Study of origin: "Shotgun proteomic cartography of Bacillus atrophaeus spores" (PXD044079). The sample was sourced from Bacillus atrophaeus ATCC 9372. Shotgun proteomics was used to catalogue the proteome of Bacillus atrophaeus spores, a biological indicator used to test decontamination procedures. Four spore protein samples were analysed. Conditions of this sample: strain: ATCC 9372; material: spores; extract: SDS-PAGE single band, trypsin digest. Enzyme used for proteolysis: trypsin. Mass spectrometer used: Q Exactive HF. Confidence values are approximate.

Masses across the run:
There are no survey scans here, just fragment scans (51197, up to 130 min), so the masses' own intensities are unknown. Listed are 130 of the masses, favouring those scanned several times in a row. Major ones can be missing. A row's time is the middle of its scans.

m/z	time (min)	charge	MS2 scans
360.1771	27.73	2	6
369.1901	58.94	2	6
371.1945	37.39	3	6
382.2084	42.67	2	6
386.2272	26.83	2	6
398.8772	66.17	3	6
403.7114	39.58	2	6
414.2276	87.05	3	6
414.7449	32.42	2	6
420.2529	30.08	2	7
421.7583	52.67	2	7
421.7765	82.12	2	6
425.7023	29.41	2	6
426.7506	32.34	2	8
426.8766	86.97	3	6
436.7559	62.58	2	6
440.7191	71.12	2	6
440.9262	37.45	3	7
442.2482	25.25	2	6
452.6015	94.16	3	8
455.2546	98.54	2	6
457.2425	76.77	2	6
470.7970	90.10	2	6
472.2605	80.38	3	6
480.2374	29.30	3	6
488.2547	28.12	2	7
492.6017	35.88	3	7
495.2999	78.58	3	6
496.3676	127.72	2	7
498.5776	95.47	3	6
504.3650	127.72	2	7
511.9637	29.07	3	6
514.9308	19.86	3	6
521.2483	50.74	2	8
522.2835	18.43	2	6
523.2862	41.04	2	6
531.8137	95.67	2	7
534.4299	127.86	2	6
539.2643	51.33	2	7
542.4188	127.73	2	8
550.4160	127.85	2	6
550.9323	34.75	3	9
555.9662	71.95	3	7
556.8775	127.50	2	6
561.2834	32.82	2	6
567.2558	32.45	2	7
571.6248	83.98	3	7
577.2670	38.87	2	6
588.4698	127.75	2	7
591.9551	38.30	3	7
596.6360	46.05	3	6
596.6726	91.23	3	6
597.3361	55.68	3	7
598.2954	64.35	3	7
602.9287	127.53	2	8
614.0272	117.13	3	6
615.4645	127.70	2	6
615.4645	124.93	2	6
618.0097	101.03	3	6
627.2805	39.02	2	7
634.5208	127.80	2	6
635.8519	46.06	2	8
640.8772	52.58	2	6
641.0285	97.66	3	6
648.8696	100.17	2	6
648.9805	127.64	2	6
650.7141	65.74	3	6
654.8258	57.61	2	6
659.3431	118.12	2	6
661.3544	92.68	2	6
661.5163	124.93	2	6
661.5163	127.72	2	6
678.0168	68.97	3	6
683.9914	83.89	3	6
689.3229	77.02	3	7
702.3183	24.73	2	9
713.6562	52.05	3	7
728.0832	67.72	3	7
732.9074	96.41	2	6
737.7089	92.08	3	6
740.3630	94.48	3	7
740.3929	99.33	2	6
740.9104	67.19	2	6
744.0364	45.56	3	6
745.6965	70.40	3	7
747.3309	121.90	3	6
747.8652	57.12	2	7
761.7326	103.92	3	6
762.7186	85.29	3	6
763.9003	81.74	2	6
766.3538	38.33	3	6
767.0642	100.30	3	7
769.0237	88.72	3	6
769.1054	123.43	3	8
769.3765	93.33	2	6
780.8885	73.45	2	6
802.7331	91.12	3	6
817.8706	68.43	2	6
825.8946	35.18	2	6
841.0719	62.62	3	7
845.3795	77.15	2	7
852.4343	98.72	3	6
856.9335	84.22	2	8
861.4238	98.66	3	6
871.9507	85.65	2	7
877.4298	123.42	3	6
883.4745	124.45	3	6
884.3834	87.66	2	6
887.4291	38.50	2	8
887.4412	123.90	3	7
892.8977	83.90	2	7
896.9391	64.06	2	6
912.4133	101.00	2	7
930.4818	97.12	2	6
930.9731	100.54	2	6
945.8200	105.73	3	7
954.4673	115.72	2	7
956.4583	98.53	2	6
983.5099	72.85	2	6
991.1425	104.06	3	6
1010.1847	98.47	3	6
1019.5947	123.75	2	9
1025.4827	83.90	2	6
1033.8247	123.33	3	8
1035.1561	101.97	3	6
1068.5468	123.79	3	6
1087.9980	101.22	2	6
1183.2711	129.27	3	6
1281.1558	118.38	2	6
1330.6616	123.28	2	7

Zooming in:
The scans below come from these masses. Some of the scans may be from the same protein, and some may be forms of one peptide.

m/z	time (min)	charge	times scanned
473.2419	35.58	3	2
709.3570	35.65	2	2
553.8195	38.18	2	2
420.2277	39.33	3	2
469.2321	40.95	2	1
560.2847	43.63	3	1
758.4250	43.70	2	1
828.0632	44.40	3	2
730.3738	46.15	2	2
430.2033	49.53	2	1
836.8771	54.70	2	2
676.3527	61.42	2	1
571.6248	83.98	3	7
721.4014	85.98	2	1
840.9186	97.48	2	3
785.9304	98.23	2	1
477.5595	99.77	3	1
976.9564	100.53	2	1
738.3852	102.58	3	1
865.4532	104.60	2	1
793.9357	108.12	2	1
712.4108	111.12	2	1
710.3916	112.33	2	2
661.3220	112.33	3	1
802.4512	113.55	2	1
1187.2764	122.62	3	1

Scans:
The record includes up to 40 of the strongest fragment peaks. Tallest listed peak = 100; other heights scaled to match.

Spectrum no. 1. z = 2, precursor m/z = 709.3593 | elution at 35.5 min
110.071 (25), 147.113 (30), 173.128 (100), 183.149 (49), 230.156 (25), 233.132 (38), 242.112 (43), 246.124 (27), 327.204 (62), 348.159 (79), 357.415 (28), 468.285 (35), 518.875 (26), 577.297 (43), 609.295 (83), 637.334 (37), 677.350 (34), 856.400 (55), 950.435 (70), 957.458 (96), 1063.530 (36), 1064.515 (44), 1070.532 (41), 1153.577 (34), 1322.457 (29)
Ions assigned: 147.11: y1, 950.44: y7, 1063.53: y8, 637.33: y10^2+, 242.11: b3, 468.29: b5, 110.07: H immonium
Peptide candidates:
1) SGPILYDKEMHK, 90%

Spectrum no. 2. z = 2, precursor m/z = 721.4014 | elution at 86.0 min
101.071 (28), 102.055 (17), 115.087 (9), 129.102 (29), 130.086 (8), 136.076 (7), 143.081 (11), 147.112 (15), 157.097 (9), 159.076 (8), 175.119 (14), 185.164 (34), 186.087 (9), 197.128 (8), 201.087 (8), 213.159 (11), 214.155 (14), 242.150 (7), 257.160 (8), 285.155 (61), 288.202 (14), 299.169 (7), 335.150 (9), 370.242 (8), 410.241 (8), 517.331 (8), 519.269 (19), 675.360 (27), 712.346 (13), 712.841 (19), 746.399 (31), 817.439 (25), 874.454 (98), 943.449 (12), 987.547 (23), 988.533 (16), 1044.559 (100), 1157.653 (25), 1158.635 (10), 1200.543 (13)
Ions assigned: 175.12: y1, 335.15: y2, 519.27: y4, 675.36: y6, 746.40: y7, 817.44: y8, 874.45: y9, 987.55: y10, 1044.56: y11, 1157.65: y12, 157.10: b2, 285.16: b3, 129.10: a2, 257.16: a3, 115.09: int(AA-28), 143.08: int(AA), 186.09: int(GQ), 214.16: int(QI-28), 242.15: int(QI), 299.17: int(GQI), 101.07: Q immonium
Peptide candidates:
1) VGQIGLGAAGVAIC(+57.02)R, 99%

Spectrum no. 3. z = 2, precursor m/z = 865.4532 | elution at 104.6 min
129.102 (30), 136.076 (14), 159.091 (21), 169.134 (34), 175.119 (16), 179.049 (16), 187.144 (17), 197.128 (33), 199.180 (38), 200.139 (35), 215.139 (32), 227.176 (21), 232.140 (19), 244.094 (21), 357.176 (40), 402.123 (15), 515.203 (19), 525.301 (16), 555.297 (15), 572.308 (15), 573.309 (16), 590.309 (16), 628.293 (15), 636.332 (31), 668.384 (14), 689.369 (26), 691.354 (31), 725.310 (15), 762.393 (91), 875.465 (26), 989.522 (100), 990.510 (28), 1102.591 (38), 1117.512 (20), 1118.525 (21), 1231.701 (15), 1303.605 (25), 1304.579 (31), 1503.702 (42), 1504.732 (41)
Ions assigned: 175.12: y1, 232.14: y2, 590.31: y5, 691.35: y6, 762.39: y7, 875.47: y8, 989.52: y9, 1102.59: y10, 1503.70: y14, 227.18: b2, 628.29: b6, 199.18: a2, 402.12: int(GDND)
Peptide candidates:
1) ILGDNDINIATMQVGR, 99%

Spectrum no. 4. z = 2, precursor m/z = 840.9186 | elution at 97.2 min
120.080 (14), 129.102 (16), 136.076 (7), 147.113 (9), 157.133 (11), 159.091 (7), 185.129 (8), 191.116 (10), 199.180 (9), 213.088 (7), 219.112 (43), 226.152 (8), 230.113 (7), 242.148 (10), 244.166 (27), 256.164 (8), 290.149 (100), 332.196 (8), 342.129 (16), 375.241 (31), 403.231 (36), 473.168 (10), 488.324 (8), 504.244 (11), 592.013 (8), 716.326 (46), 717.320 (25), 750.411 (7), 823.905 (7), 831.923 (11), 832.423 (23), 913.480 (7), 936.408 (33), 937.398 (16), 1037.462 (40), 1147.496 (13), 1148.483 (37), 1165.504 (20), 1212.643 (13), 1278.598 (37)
Ions assigned: 147.11: y1, 244.17: y2, 504.24: y4, 716.33: y6, 936.41: y8, 1037.46: y9, 1165.50: y10, 1278.60: y11, 219.11: b2, 290.15: b3, 403.23: b4, 129.10: y1-18, 226.15: y2-18, 1147.50: y10-18, 1148.48: y10-17, 191.12: a2, 831.92: parent-18^2+, 157.13: int(AI-28), 185.13: int(AI), 213.09: int(PD), 230.11: int(QT), 242.15: int(IQ), 256.16: int(AAI), 342.13: int(PDE), 473.17: int(PDEM), 120.08: F immonium, 136.08: Y immonium
Peptide candidates:
1) FAAIIQTGYPDEMPK, 99%

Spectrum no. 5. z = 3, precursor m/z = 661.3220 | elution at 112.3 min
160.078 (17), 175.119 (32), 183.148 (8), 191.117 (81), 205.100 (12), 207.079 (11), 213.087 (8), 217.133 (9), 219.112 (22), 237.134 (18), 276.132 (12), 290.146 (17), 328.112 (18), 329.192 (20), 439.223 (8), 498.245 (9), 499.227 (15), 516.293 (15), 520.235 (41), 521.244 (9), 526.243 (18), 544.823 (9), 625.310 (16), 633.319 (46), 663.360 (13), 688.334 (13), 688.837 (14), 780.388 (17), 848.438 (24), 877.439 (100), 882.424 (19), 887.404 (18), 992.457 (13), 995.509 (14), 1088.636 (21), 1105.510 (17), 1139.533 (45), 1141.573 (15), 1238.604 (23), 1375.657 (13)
Ions assigned: 175.12: y1, 290.15: y2, 520.24: y4, 633.32: y5, 780.39: y6, 877.44: y7, 439.22: y7^2+, 992.46: y8, 1139.53: y9, 1238.60: y10, 1375.66: y11, 688.33: y11^2+, 882.42: y15^2+, 219.11: b2, 276.13: b3, 1105.51: b10, 191.12: a2, 213.09: int(DP), 237.13: int(VH), 499.23: int(HVFD), 688.84: y11^2+ isotope
Peptide candidates:
1) AFGMTVHVFDPFLTEDR, 99%

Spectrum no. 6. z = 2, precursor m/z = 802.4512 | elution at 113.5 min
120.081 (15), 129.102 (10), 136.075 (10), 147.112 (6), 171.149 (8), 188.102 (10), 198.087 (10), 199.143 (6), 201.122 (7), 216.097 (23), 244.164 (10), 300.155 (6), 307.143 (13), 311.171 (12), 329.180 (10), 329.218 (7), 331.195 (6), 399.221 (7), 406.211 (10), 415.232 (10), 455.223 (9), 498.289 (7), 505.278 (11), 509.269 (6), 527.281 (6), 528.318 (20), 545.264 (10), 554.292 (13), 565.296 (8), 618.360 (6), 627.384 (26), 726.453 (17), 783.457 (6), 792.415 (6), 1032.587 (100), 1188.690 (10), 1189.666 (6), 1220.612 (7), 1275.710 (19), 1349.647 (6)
Ions assigned: 147.11: y1, 307.14: y2, 406.21: y3, 505.28: y4, 618.36: y5, 1032.59: y9, 1275.71: y12, 216.10: b2, 329.18: b3, 129.10: y1-18, 198.09: b2-18, 311.17: b3-18, 455.22: b5-18, 554.29: b6-18, 188.10: a2, 171.15: int(VV-28), 199.14: int(VV), 201.12: int(LS), 415.23: int(PGFL), 528.32: int(PGFLL), 627.38: int(PGFLLV), 120.08: F immonium
Peptide candidates:
1) NTLSGVPGFLLVVC(+57.02)K, 99%

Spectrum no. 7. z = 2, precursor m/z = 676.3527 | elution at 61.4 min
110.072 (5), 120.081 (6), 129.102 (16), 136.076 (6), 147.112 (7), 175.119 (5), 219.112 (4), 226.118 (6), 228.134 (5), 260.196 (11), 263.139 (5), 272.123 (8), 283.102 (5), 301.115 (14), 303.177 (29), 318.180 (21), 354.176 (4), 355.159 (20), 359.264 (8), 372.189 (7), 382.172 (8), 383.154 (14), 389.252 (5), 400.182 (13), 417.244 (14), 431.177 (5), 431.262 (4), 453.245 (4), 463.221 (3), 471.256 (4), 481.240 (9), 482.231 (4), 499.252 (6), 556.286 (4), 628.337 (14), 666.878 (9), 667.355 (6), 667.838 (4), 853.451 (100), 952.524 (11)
Ions assigned: 175.12: y1, 303.18: y2, 628.34: y5, 853.45: y7, 952.52: y8, 301.12: b3, 400.18: b4, 499.25: b5, 283.10: b3-18, 382.17: b4-18, 383.15: b4-17, 481.24: b5-18, 372.19: a4, 471.26: a5, 667.84: parent-17^2+, 226.12: int(PQ), 272.12: int(GDV)
Peptide candidates:
1) QGDVVPQPLDQR, 99%

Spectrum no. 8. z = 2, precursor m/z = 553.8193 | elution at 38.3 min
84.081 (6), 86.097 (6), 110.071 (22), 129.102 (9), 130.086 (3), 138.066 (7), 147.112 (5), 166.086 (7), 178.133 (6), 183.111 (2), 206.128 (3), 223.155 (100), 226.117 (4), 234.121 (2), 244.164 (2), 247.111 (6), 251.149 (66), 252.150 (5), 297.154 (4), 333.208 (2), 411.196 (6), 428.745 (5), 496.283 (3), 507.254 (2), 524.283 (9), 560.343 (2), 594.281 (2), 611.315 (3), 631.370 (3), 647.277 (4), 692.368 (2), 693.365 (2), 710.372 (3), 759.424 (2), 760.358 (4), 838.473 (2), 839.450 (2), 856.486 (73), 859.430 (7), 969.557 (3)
Ions assigned: 147.11: y1, 333.21: y3, 560.34: y5, 631.37: y6, 759.42: y7, 856.49: y8, 428.75: y8^2+, 969.56: y9, 251.15: b2, 129.10: y1-18, 130.09: y1-17, 838.47: y8-18, 839.45: y8-17, 223.16: a2, 226.12: int(PQ), 297.15: int(PQA), 411.20: int(PQAN), 524.28: int(PQANI), 611.32: int(PQANIS), 84.08: K-17 immonium, 86.10: L/I immonium, 110.07: H immonium
Peptide candidates:
1) HIPQANISVK, 99%

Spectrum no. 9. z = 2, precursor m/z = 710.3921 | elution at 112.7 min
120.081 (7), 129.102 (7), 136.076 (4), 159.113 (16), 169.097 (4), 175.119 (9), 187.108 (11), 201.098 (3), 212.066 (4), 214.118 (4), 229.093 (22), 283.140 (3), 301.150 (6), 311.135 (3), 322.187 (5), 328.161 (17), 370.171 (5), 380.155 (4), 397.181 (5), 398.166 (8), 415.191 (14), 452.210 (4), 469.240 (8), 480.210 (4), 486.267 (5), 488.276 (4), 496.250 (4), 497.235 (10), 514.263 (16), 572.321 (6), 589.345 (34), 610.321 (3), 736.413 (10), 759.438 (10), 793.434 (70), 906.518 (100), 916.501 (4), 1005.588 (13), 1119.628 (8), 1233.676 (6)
Ions assigned: 175.12: y1, 322.19: y2, 589.35: y5, 736.41: y6, 793.43: y7, 906.52: y8, 1005.59: y9, 1119.63: y10, 1233.68: y11, 187.11: b2, 301.15: b3, 415.19: b4, 514.26: b5, 572.32: y5-17, 169.10: b2-18, 283.14: b3-18, 397.18: b4-18, 398.17: b4-17, 496.25: b5-18, 497.24: b5-17, 610.32: b6-17, 159.11: a2, 486.27: a5, 201.10: int(NN-28), 214.12: int(VN), 229.09: int(NN), 328.16: int(VNN), 120.08: F immonium
Peptide candidates:
1) SVNNVLGFPGIFR, 99%

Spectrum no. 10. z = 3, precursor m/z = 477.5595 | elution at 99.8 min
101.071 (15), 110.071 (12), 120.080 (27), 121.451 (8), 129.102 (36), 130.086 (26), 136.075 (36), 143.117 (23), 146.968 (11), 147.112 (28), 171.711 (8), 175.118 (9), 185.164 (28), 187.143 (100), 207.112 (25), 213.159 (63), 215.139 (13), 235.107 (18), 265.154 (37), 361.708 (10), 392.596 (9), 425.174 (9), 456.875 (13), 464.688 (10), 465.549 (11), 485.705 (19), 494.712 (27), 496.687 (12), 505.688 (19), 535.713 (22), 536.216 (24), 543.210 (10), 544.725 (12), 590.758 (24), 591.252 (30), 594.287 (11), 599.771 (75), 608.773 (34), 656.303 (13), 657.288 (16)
Ions assigned: no ion series assigned
Peptide candidates: no reliable match

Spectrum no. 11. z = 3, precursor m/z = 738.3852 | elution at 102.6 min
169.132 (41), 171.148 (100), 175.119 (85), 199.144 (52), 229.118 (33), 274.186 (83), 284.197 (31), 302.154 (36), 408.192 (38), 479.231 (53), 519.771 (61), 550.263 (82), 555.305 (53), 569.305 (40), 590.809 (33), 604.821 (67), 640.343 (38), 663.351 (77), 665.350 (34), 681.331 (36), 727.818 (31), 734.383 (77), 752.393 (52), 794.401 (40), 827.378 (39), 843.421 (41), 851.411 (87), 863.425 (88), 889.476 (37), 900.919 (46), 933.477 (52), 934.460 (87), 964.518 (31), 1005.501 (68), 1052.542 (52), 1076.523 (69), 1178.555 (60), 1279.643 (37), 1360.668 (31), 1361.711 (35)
Ions assigned: 408.19: y3, 479.23: y4, 550.26: y5, 663.35: y6, 734.38: y7, 863.43: y8, 934.46: y9, 1005.50: y10, 1076.52: y11, 794.40: b7, 519.77: b9^2+, 569.31: b10^2+, 604.82: b11^2+, 640.34: b12^2+, 284.20: int(LVA)
Peptide candidates:
1) SKVINHDMLVAAAEAIAAC(+57.02)TK, 99%

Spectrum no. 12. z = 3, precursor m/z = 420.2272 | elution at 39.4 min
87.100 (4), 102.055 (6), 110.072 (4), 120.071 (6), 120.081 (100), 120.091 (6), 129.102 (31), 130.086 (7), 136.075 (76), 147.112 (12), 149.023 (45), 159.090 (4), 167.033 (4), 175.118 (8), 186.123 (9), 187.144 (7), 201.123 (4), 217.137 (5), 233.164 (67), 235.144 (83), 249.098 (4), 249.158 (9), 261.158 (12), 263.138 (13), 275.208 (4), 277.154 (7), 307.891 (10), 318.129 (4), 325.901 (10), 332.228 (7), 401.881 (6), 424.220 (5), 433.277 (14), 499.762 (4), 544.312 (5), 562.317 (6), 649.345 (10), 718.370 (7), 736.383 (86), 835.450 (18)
Ions assigned: 147.11: y1, 275.21: y2, 332.23: y3, 433.28: y4, 562.32: y5, 649.35: y6, 736.38: y7, 835.45: y8, 499.76: y9^2+, 261.16: b2, 424.22: b3, 129.10: y1-18, 130.09: y1-17, 544.31: y5-18, 718.37: y7-18, 233.16: a2, 186.12: int(GK), 235.14: int(YV-28), 249.16: int(IY-28), 263.14: int(YV), 277.15: int(IY), 318.13: int(SET), 102.06: E immonium, 120.08: F immonium, 136.08: Y immonium
Peptide candidates:
1) FIYVSSETGKK, 99%

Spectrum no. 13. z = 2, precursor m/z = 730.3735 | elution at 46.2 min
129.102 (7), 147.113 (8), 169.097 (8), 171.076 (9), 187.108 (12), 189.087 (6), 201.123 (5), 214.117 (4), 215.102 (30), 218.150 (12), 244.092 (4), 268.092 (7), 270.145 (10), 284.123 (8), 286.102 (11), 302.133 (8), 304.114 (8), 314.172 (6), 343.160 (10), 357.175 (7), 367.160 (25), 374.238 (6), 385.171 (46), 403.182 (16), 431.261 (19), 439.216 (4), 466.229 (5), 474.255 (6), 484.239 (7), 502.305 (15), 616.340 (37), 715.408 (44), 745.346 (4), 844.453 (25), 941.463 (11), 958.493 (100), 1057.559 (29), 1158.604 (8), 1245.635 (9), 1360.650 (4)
Ions assigned: 147.11: y1, 218.15: y2, 374.24: y4, 431.26: y5, 502.31: y6, 616.34: y7, 715.41: y8, 844.45: y9, 958.49: y10, 1057.56: y11, 1158.60: y12, 1245.64: y13, 1360.65: y14, 215.10: b2, 302.13: b3, 403.18: b4, 745.35: b7, 129.10: y1-18, 201.12: y2-17, 941.46: y10-17, 284.12: b3-18, 385.17: b4-18, 484.24: b5-18, 187.11: a2, 171.08: int(ST-18), 189.09: int(ST), 214.12: int(VN), 244.09: int(NE), 286.10: int(DST-18), 304.11: int(DST), 343.16: int(VNE)
Peptide candidates:
1) VDSTVNEVNAGGVAK, 99%

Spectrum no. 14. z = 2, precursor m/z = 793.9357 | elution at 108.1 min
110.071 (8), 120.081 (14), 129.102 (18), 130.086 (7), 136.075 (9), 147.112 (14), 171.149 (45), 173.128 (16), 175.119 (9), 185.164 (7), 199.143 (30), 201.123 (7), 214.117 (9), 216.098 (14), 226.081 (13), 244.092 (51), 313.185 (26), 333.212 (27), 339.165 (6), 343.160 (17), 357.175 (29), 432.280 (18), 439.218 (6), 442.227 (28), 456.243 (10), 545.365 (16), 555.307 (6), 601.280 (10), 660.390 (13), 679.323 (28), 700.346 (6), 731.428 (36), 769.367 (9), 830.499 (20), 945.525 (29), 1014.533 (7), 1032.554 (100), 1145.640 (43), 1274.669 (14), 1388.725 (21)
Ions assigned: 147.11: y1, 333.21: y3, 432.28: y4, 545.37: y5, 660.39: y6, 731.43: y7, 830.50: y8, 945.53: y9, 1032.55: y10, 1145.64: y11, 1274.67: y12, 1388.73: y13, 199.14: b2, 313.19: b3, 442.23: b4, 555.31: b5, 129.10: y1-18, 130.09: y1-17, 1014.53: y10-18, 171.15: a2, 173.13: int(LS-28), 201.12: int(LS), 214.12: int(VN), 216.10: int(NE-28), 226.08: int(NE-18), 244.09: int(NE), 339.17: int(NEL-18), 343.16: int(VNE), 357.18: int(NEL), 456.24: int(VNEL)
Peptide candidates:
1) VVNELSDVADIVSVK, 99%

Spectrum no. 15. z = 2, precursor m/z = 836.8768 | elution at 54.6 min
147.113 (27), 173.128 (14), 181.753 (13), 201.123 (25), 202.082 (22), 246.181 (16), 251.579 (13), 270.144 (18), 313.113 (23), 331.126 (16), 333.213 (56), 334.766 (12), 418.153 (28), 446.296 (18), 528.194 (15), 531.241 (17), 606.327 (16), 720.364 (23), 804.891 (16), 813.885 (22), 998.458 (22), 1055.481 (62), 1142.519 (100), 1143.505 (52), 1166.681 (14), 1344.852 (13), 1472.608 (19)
Ions assigned: 147.11: y1, 246.18: y2, 333.21: y3, 446.30: y4, 606.33: y5, 720.36: y6, 998.46: y8, 1055.48: y9, 1142.52: y10, 201.12: b2, 531.24: b5, 270.14: b3-18, 173.13: a2, 202.08: int(SN), 313.11: int(SNE-18), 331.13: int(SNE), 418.15: int(SSNE)
Peptide candidates:
1) ISSNESGYDNC(+57.02)ISVK, 99%

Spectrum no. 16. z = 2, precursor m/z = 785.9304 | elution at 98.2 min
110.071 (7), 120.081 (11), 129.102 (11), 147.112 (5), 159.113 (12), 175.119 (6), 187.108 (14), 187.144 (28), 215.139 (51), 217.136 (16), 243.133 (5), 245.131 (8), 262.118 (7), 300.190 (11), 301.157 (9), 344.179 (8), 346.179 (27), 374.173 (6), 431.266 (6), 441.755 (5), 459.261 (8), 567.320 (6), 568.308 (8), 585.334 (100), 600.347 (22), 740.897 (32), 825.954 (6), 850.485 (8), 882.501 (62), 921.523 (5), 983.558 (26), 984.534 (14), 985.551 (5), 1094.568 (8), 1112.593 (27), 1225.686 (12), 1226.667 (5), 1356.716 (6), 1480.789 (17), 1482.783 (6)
Ions assigned: 147.11: y1, 431.27: y4, 585.33: y6, 882.50: y9, 441.76: y9^2+, 983.56: y10, 1112.59: y11, 1225.69: y12, 1356.72: y13, 215.14: b2, 346.18: b3, 459.26: b4, 129.10: y1-18, 187.11: y2-17, 300.19: y3-17, 568.31: y6-17, 187.14: a2, 217.14: int(LM-28), 243.13: int(IE), 245.13: int(LM), 344.18: int(IET), 374.17: int(MIE)
Peptide candidates:
1) TLMIETPTVPGNLGK, 99%
Looks chimeric with: SVLAANFGIPGYELAHIPAKER, charge 3, m/z 785.09; its peaks: 175.12: y1, 600.35: y5, 850.49: y7, 921.52: y8, 1480.79: y13

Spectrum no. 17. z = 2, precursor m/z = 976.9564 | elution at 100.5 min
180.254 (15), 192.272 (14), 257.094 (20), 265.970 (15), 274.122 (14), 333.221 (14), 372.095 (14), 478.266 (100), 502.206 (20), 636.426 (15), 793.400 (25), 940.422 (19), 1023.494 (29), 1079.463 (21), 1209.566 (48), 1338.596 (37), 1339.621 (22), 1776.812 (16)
Ions assigned: 478.27: y4, 793.40: y7, 1023.49: y9, 1209.57: y10, 1338.60: y11, 274.12: b2, 502.21: b4
Peptide candidates:
1) IC(+57.02)NNLEWTETVDPYAK, 90%

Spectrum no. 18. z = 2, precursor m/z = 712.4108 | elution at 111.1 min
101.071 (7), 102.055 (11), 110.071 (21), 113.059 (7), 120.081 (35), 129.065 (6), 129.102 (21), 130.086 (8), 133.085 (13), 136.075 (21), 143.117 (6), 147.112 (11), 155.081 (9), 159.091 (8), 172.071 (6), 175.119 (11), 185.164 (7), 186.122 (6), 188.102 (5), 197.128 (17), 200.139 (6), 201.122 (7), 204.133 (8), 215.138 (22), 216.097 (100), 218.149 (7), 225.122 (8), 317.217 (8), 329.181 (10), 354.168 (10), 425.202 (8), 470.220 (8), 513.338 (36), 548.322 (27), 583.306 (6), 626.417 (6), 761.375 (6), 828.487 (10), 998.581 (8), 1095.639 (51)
Ions assigned: 147.11: y1, 204.13: y2, 317.22: y3, 513.34: y5, 626.42: y6, 828.49: y8, 998.58: y10, 1095.64: y11, 548.32: y11^2+, 216.10: b2, 329.18: b3, 129.10: y1-18, 130.09: y1-17, 186.12: y2-18, 188.10: a2, 155.08: int(PG), 197.13: int(PV), 201.12: int(LS), 470.22: int(PGLSD), 583.31: int(PGLSDI)
Peptide candidates:
1) TNIPGLSDIPVLGK, 99%

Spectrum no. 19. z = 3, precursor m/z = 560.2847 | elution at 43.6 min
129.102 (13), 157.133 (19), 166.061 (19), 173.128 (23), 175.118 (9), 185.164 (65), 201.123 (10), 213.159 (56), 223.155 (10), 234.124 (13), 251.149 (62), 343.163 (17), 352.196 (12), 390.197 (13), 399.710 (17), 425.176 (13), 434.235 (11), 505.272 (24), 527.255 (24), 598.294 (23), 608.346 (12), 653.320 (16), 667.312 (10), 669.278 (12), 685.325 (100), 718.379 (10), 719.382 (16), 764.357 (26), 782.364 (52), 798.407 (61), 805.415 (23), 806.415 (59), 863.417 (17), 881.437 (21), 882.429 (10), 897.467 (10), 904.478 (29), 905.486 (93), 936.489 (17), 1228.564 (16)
Ions assigned: 390.20: y4, 527.26: y5, 598.29: y6, 685.33: y7, 343.16: y7^2+, 798.41: y8, 399.71: y8^2+, 897.47: y9, 1228.56: y12, 251.15: b2, 352.20: b3, 653.32: b6, 782.36: b7, 881.44: b8, 129.10: y1-18, 667.31: y7-18, 764.36: b7-18, 863.42: b8-18, 223.16: a2, 173.13: int(TV-28), 201.12: int(TV), 425.18: int(SAHE)
Peptide candidates:
1) LHTVSDEVLSAHEGGK, 99%
Looks chimeric with: VIVSNVAGTTR, charge 2, m/z 558.82; its peaks: 175.12: y1, 213.16: b2, 434.24: y4, 505.27: y5, 718.38: y7, 805.42: y8, 904.48: y9

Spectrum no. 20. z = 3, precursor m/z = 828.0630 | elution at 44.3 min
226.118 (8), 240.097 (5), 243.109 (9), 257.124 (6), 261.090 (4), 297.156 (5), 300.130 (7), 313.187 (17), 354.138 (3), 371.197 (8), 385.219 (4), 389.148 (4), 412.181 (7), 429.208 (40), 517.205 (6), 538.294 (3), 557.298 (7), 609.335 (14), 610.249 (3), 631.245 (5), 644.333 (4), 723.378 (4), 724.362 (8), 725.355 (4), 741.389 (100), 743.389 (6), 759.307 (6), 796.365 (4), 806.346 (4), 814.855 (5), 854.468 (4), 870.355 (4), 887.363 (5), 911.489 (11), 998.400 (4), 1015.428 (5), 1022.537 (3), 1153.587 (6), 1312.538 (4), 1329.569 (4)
Ions assigned: 724.36: y6, 243.11: b3, 300.13: b4
Peptide candidates:
1) GGQGSDPDTGDGAGLMVQIPDAFFK with an M+2 precursor, 35%

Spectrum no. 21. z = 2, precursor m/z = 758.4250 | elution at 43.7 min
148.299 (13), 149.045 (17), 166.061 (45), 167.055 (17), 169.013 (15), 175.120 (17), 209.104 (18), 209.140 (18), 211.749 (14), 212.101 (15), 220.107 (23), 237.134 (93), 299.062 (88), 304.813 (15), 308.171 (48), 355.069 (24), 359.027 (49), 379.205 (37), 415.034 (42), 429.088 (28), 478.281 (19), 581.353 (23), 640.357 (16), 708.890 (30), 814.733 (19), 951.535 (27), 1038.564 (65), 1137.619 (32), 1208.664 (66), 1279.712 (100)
Ions assigned: 175.12: y1, 581.35: y5, 951.54: y9, 1038.56: y10, 1137.62: y11, 1208.66: y12, 1279.71: y13, 640.36: y13^2+, 708.89: y14^2+, 237.13: b2, 308.17: b3, 379.21: b4, 478.28: b5, 209.14: a2, 209.10: int(HA)
Peptide candidates:
1) VHAAVSAAVEHVAVR, 99%

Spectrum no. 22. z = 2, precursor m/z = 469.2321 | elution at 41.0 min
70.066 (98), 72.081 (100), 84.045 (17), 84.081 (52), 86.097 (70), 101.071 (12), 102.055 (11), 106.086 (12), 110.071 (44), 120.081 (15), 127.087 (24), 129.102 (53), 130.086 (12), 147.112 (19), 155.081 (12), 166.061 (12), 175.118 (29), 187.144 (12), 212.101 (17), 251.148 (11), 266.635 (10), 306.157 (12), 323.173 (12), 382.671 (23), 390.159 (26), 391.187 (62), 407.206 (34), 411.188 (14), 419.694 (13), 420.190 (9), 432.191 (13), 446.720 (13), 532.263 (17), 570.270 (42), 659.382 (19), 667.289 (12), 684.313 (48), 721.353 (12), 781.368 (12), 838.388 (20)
Ions assigned: 175.12: y1, 306.16: y2, 407.21: y3, 570.27: y4, 684.31: y5, 781.37: y6, 391.19: y6^2+, 838.39: y7, 419.69: y7^2+, 667.29: y5-17, 382.67: y6-17^2+, 411.19: y7-17^2+, 129.10: a2, 127.09: int(GP-28), 155.08: int(GP), 212.10: int(PN), 70.07: P immonium, 72.08: V immonium
Peptide candidates:
1) VGPNYTMR, 99%

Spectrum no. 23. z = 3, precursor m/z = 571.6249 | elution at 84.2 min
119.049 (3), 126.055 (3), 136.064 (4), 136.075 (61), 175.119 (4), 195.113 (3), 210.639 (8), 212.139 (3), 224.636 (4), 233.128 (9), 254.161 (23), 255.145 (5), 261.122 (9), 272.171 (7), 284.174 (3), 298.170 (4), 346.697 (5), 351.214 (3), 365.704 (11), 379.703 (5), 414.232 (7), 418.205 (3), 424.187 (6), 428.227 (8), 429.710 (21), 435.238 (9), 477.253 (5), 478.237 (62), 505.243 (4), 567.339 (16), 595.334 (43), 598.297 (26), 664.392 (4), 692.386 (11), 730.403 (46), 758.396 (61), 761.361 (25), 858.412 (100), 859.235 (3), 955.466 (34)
Ions assigned: no ion series assigned
Peptide candidates: no peptide assigned

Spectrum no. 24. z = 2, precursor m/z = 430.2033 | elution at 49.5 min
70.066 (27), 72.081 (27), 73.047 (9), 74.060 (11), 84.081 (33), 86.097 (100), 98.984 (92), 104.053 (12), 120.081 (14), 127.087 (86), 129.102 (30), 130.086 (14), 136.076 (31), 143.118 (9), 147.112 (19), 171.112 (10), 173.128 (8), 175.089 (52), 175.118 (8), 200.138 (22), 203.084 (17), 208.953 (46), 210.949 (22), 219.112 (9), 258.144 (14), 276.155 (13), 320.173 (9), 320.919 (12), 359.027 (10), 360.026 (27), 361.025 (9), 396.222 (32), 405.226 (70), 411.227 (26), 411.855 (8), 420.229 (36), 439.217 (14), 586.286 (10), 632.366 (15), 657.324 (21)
Ions assigned: 147.11: y1, 276.16: y2, 439.22: y3, 586.29: y4, 657.32: y5, 203.08: b2, 129.10: y1-18, 130.09: y1-17, 258.14: y2-18, 175.09: a2, 84.08: K-17 immonium, 104.05: M immonium, 120.08: F immonium, 136.08: Y immonium
Peptide candidates:
1) AMAFYEK, 99%

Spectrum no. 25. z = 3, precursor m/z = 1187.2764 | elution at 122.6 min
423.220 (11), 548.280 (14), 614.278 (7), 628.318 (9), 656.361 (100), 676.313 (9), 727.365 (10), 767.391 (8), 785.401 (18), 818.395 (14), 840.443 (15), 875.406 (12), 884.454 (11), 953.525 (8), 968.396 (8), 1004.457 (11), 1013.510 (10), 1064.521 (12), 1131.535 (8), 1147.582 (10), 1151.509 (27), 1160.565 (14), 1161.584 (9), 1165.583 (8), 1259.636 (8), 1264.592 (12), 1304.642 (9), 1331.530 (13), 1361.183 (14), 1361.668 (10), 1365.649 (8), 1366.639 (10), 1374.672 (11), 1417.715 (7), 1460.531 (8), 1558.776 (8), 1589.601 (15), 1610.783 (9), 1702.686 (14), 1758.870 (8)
Ions assigned: 656.36: y6, 785.40: y7, 1013.51: y9, 1160.57: y10, 1259.64: y11, 1374.67: y12, 1558.78: y14, 1147.58: y22^2+, 727.37: b8, 840.44: b9, 953.53: b10, 767.39: y7-18, 423.22: int(VEPP)
Peptide candidates:
1) GGIIDEAALLEALENGHVAGAALDVFEVEPPVESK, 90%

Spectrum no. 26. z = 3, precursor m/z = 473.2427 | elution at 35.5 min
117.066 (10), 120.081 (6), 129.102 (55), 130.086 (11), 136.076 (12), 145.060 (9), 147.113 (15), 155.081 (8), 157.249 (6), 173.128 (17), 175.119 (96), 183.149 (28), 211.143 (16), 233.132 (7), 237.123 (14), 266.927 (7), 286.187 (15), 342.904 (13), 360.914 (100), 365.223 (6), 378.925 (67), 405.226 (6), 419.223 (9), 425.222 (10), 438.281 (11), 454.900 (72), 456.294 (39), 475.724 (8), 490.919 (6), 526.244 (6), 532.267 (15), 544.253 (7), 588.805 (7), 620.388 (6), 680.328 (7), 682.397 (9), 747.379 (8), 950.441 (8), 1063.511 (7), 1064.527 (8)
The same neutral mass as scan 1, at another charge and at about the same time. The peaks in common include that scan's y1, y7 and y8.
Ions assigned: 147.11: y1, 544.25: y4, 950.44: y7, 475.72: y7^2+, 1063.51: y8, 532.27: y8^2+, 588.81: y9^2+, 425.22: y10^3+, 145.06: b2, 129.10: y1-18, 130.09: y1-17, 526.24: y4-18, 117.07: a2, 136.08: Y immonium
Peptide candidates:
1) SGPILYDKEMHK, 99%

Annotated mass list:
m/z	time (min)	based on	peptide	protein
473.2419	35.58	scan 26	SGPILYDKEMHK	Putative NAD(P)H nitroreductase (A0ABN3Z857)
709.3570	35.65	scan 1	SGPILYDKEMHK	Putative NAD(P)H nitroreductase (A0ABN3Z857)
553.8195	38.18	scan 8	HIPQANISVK	D-3-phosphoglycerate dehydrogenase (A0ABM5LY76)
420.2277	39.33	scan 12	FIYVSSETGKK	Putative NAD(P)H nitroreductase (A0ABN3Z857)
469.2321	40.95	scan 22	VGPNYTMR	NAD-dependent malic enzyme (Conversion of malate into pyruvate) (A0ABN3ZAC8)
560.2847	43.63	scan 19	LHTVSDEVLSAHEGGK	NAD-dependent malic enzyme (Conversion of malate into pyruvate) (A0ABN3ZAC8)
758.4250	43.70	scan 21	VHAAVSAAVEHVAVR	NAD-dependent malic enzyme (Conversion of malate into pyruvate) (A0ABN3ZAC8)
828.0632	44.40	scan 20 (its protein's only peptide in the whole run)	GGQGSDPDTGDGAGLMVQIPDAFFK with an M+2 precursor (only a guess)	Glutamate synthase (Large subunit) (A0ABN3Z964), if the peptide is right (rests on one peptide)
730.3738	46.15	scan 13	VDSTVNEVNAGGVAK	D-3-phosphoglycerate dehydrogenase (A0ABM5LY76)
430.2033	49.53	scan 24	AMAFYEK	Tetratricopeptide repeat family protein (A0ABM5LZ60)
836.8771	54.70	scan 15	ISSNESGYDNC(+57.02)ISVK	D-3-phosphoglycerate dehydrogenase (A0ABM5LY76)
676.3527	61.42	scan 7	QGDVVPQPLDQR	NAD-dependent malic enzyme (Conversion of malate into pyruvate) (A0ABN3ZAC8)
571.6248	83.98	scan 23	no label	-
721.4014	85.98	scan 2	VGQIGLGAAGVAIC(+57.02)R	NAD-dependent malic enzyme (Conversion of malate into pyruvate) (A0ABN3ZAC8)
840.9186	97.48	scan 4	FAAIIQTGYPDEMPK	Putative NAD(P)H nitroreductase (A0ABN3Z857)
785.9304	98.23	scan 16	TLMIETPTVPGNLGK	NAD-dependent malic enzyme (Conversion of malate into pyruvate) (A0ABN3ZAC8)
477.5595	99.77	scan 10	no label	-
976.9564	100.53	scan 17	IC(+57.02)NNLEWTETVDPYAK	Pullulanase (A0ABM5M058)
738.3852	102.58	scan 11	SKVINHDMLVAAAEAIAAC(+57.02)TK	NAD-dependent malic enzyme (Conversion of malate into pyruvate) (A0ABN3ZAC8)
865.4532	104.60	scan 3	ILGDNDINIATMQVGR	D-3-phosphoglycerate dehydrogenase (A0ABM5LY76)
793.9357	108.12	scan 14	VVNELSDVADIVSVK	D-3-phosphoglycerate dehydrogenase (A0ABM5LY76)
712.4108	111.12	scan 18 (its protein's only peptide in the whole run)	TNIPGLSDIPVLGK	Permease of ABC transporter (A0ABM5M0U4) (rests on one peptide)
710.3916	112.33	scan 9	SVNNVLGFPGIFR	NAD-dependent malic enzyme (Conversion of malate into pyruvate) (A0ABN3ZAC8)
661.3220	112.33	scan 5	AFGMTVHVFDPFLTEDR	D-3-phosphoglycerate dehydrogenase (A0ABM5LY76)
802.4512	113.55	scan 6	NTLSGVPGFLLVVC(+57.02)K	Putative NAD(P)H nitroreductase (A0ABN3Z857)
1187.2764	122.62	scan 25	GGIIDEAALLEALENGHVAGAALDVFEVEPPVESK	D-3-phosphoglycerate dehydrogenase (A0ABM5LY76)

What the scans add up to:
- Scans 1, 4, 6, 12 and 26: 4 peptides of Putative NAD(P)H nitroreductase (BATR1942_01805, A0ABN3Z857). These scans cover residues 57-67, 94-108, 145-156 and 166-180 of its 194 residues.
- Scans 2, 7, 9, 11, 16, 19, 21 and 22: 8 peptides of NAD-dependent malic enzyme (Conversion of malate into pyruvate) (BATR1942_10060, A0ABN3ZAC8). These scans cover residues 9-23, 43-50, 78-93, 263-277, 370-382 and 389-436 of its 439 residues.
- Scans 3, 5, 8, 13, 14, 15 and 25: 7 peptides of D-3-phosphoglycerate dehydrogenase (BATR1942_09415, A0ABM5LY76). These scans cover residues 113-122, 159-175, 230-264, 376-390, 400-414, 470-485 and 506-520 of its 525 residues.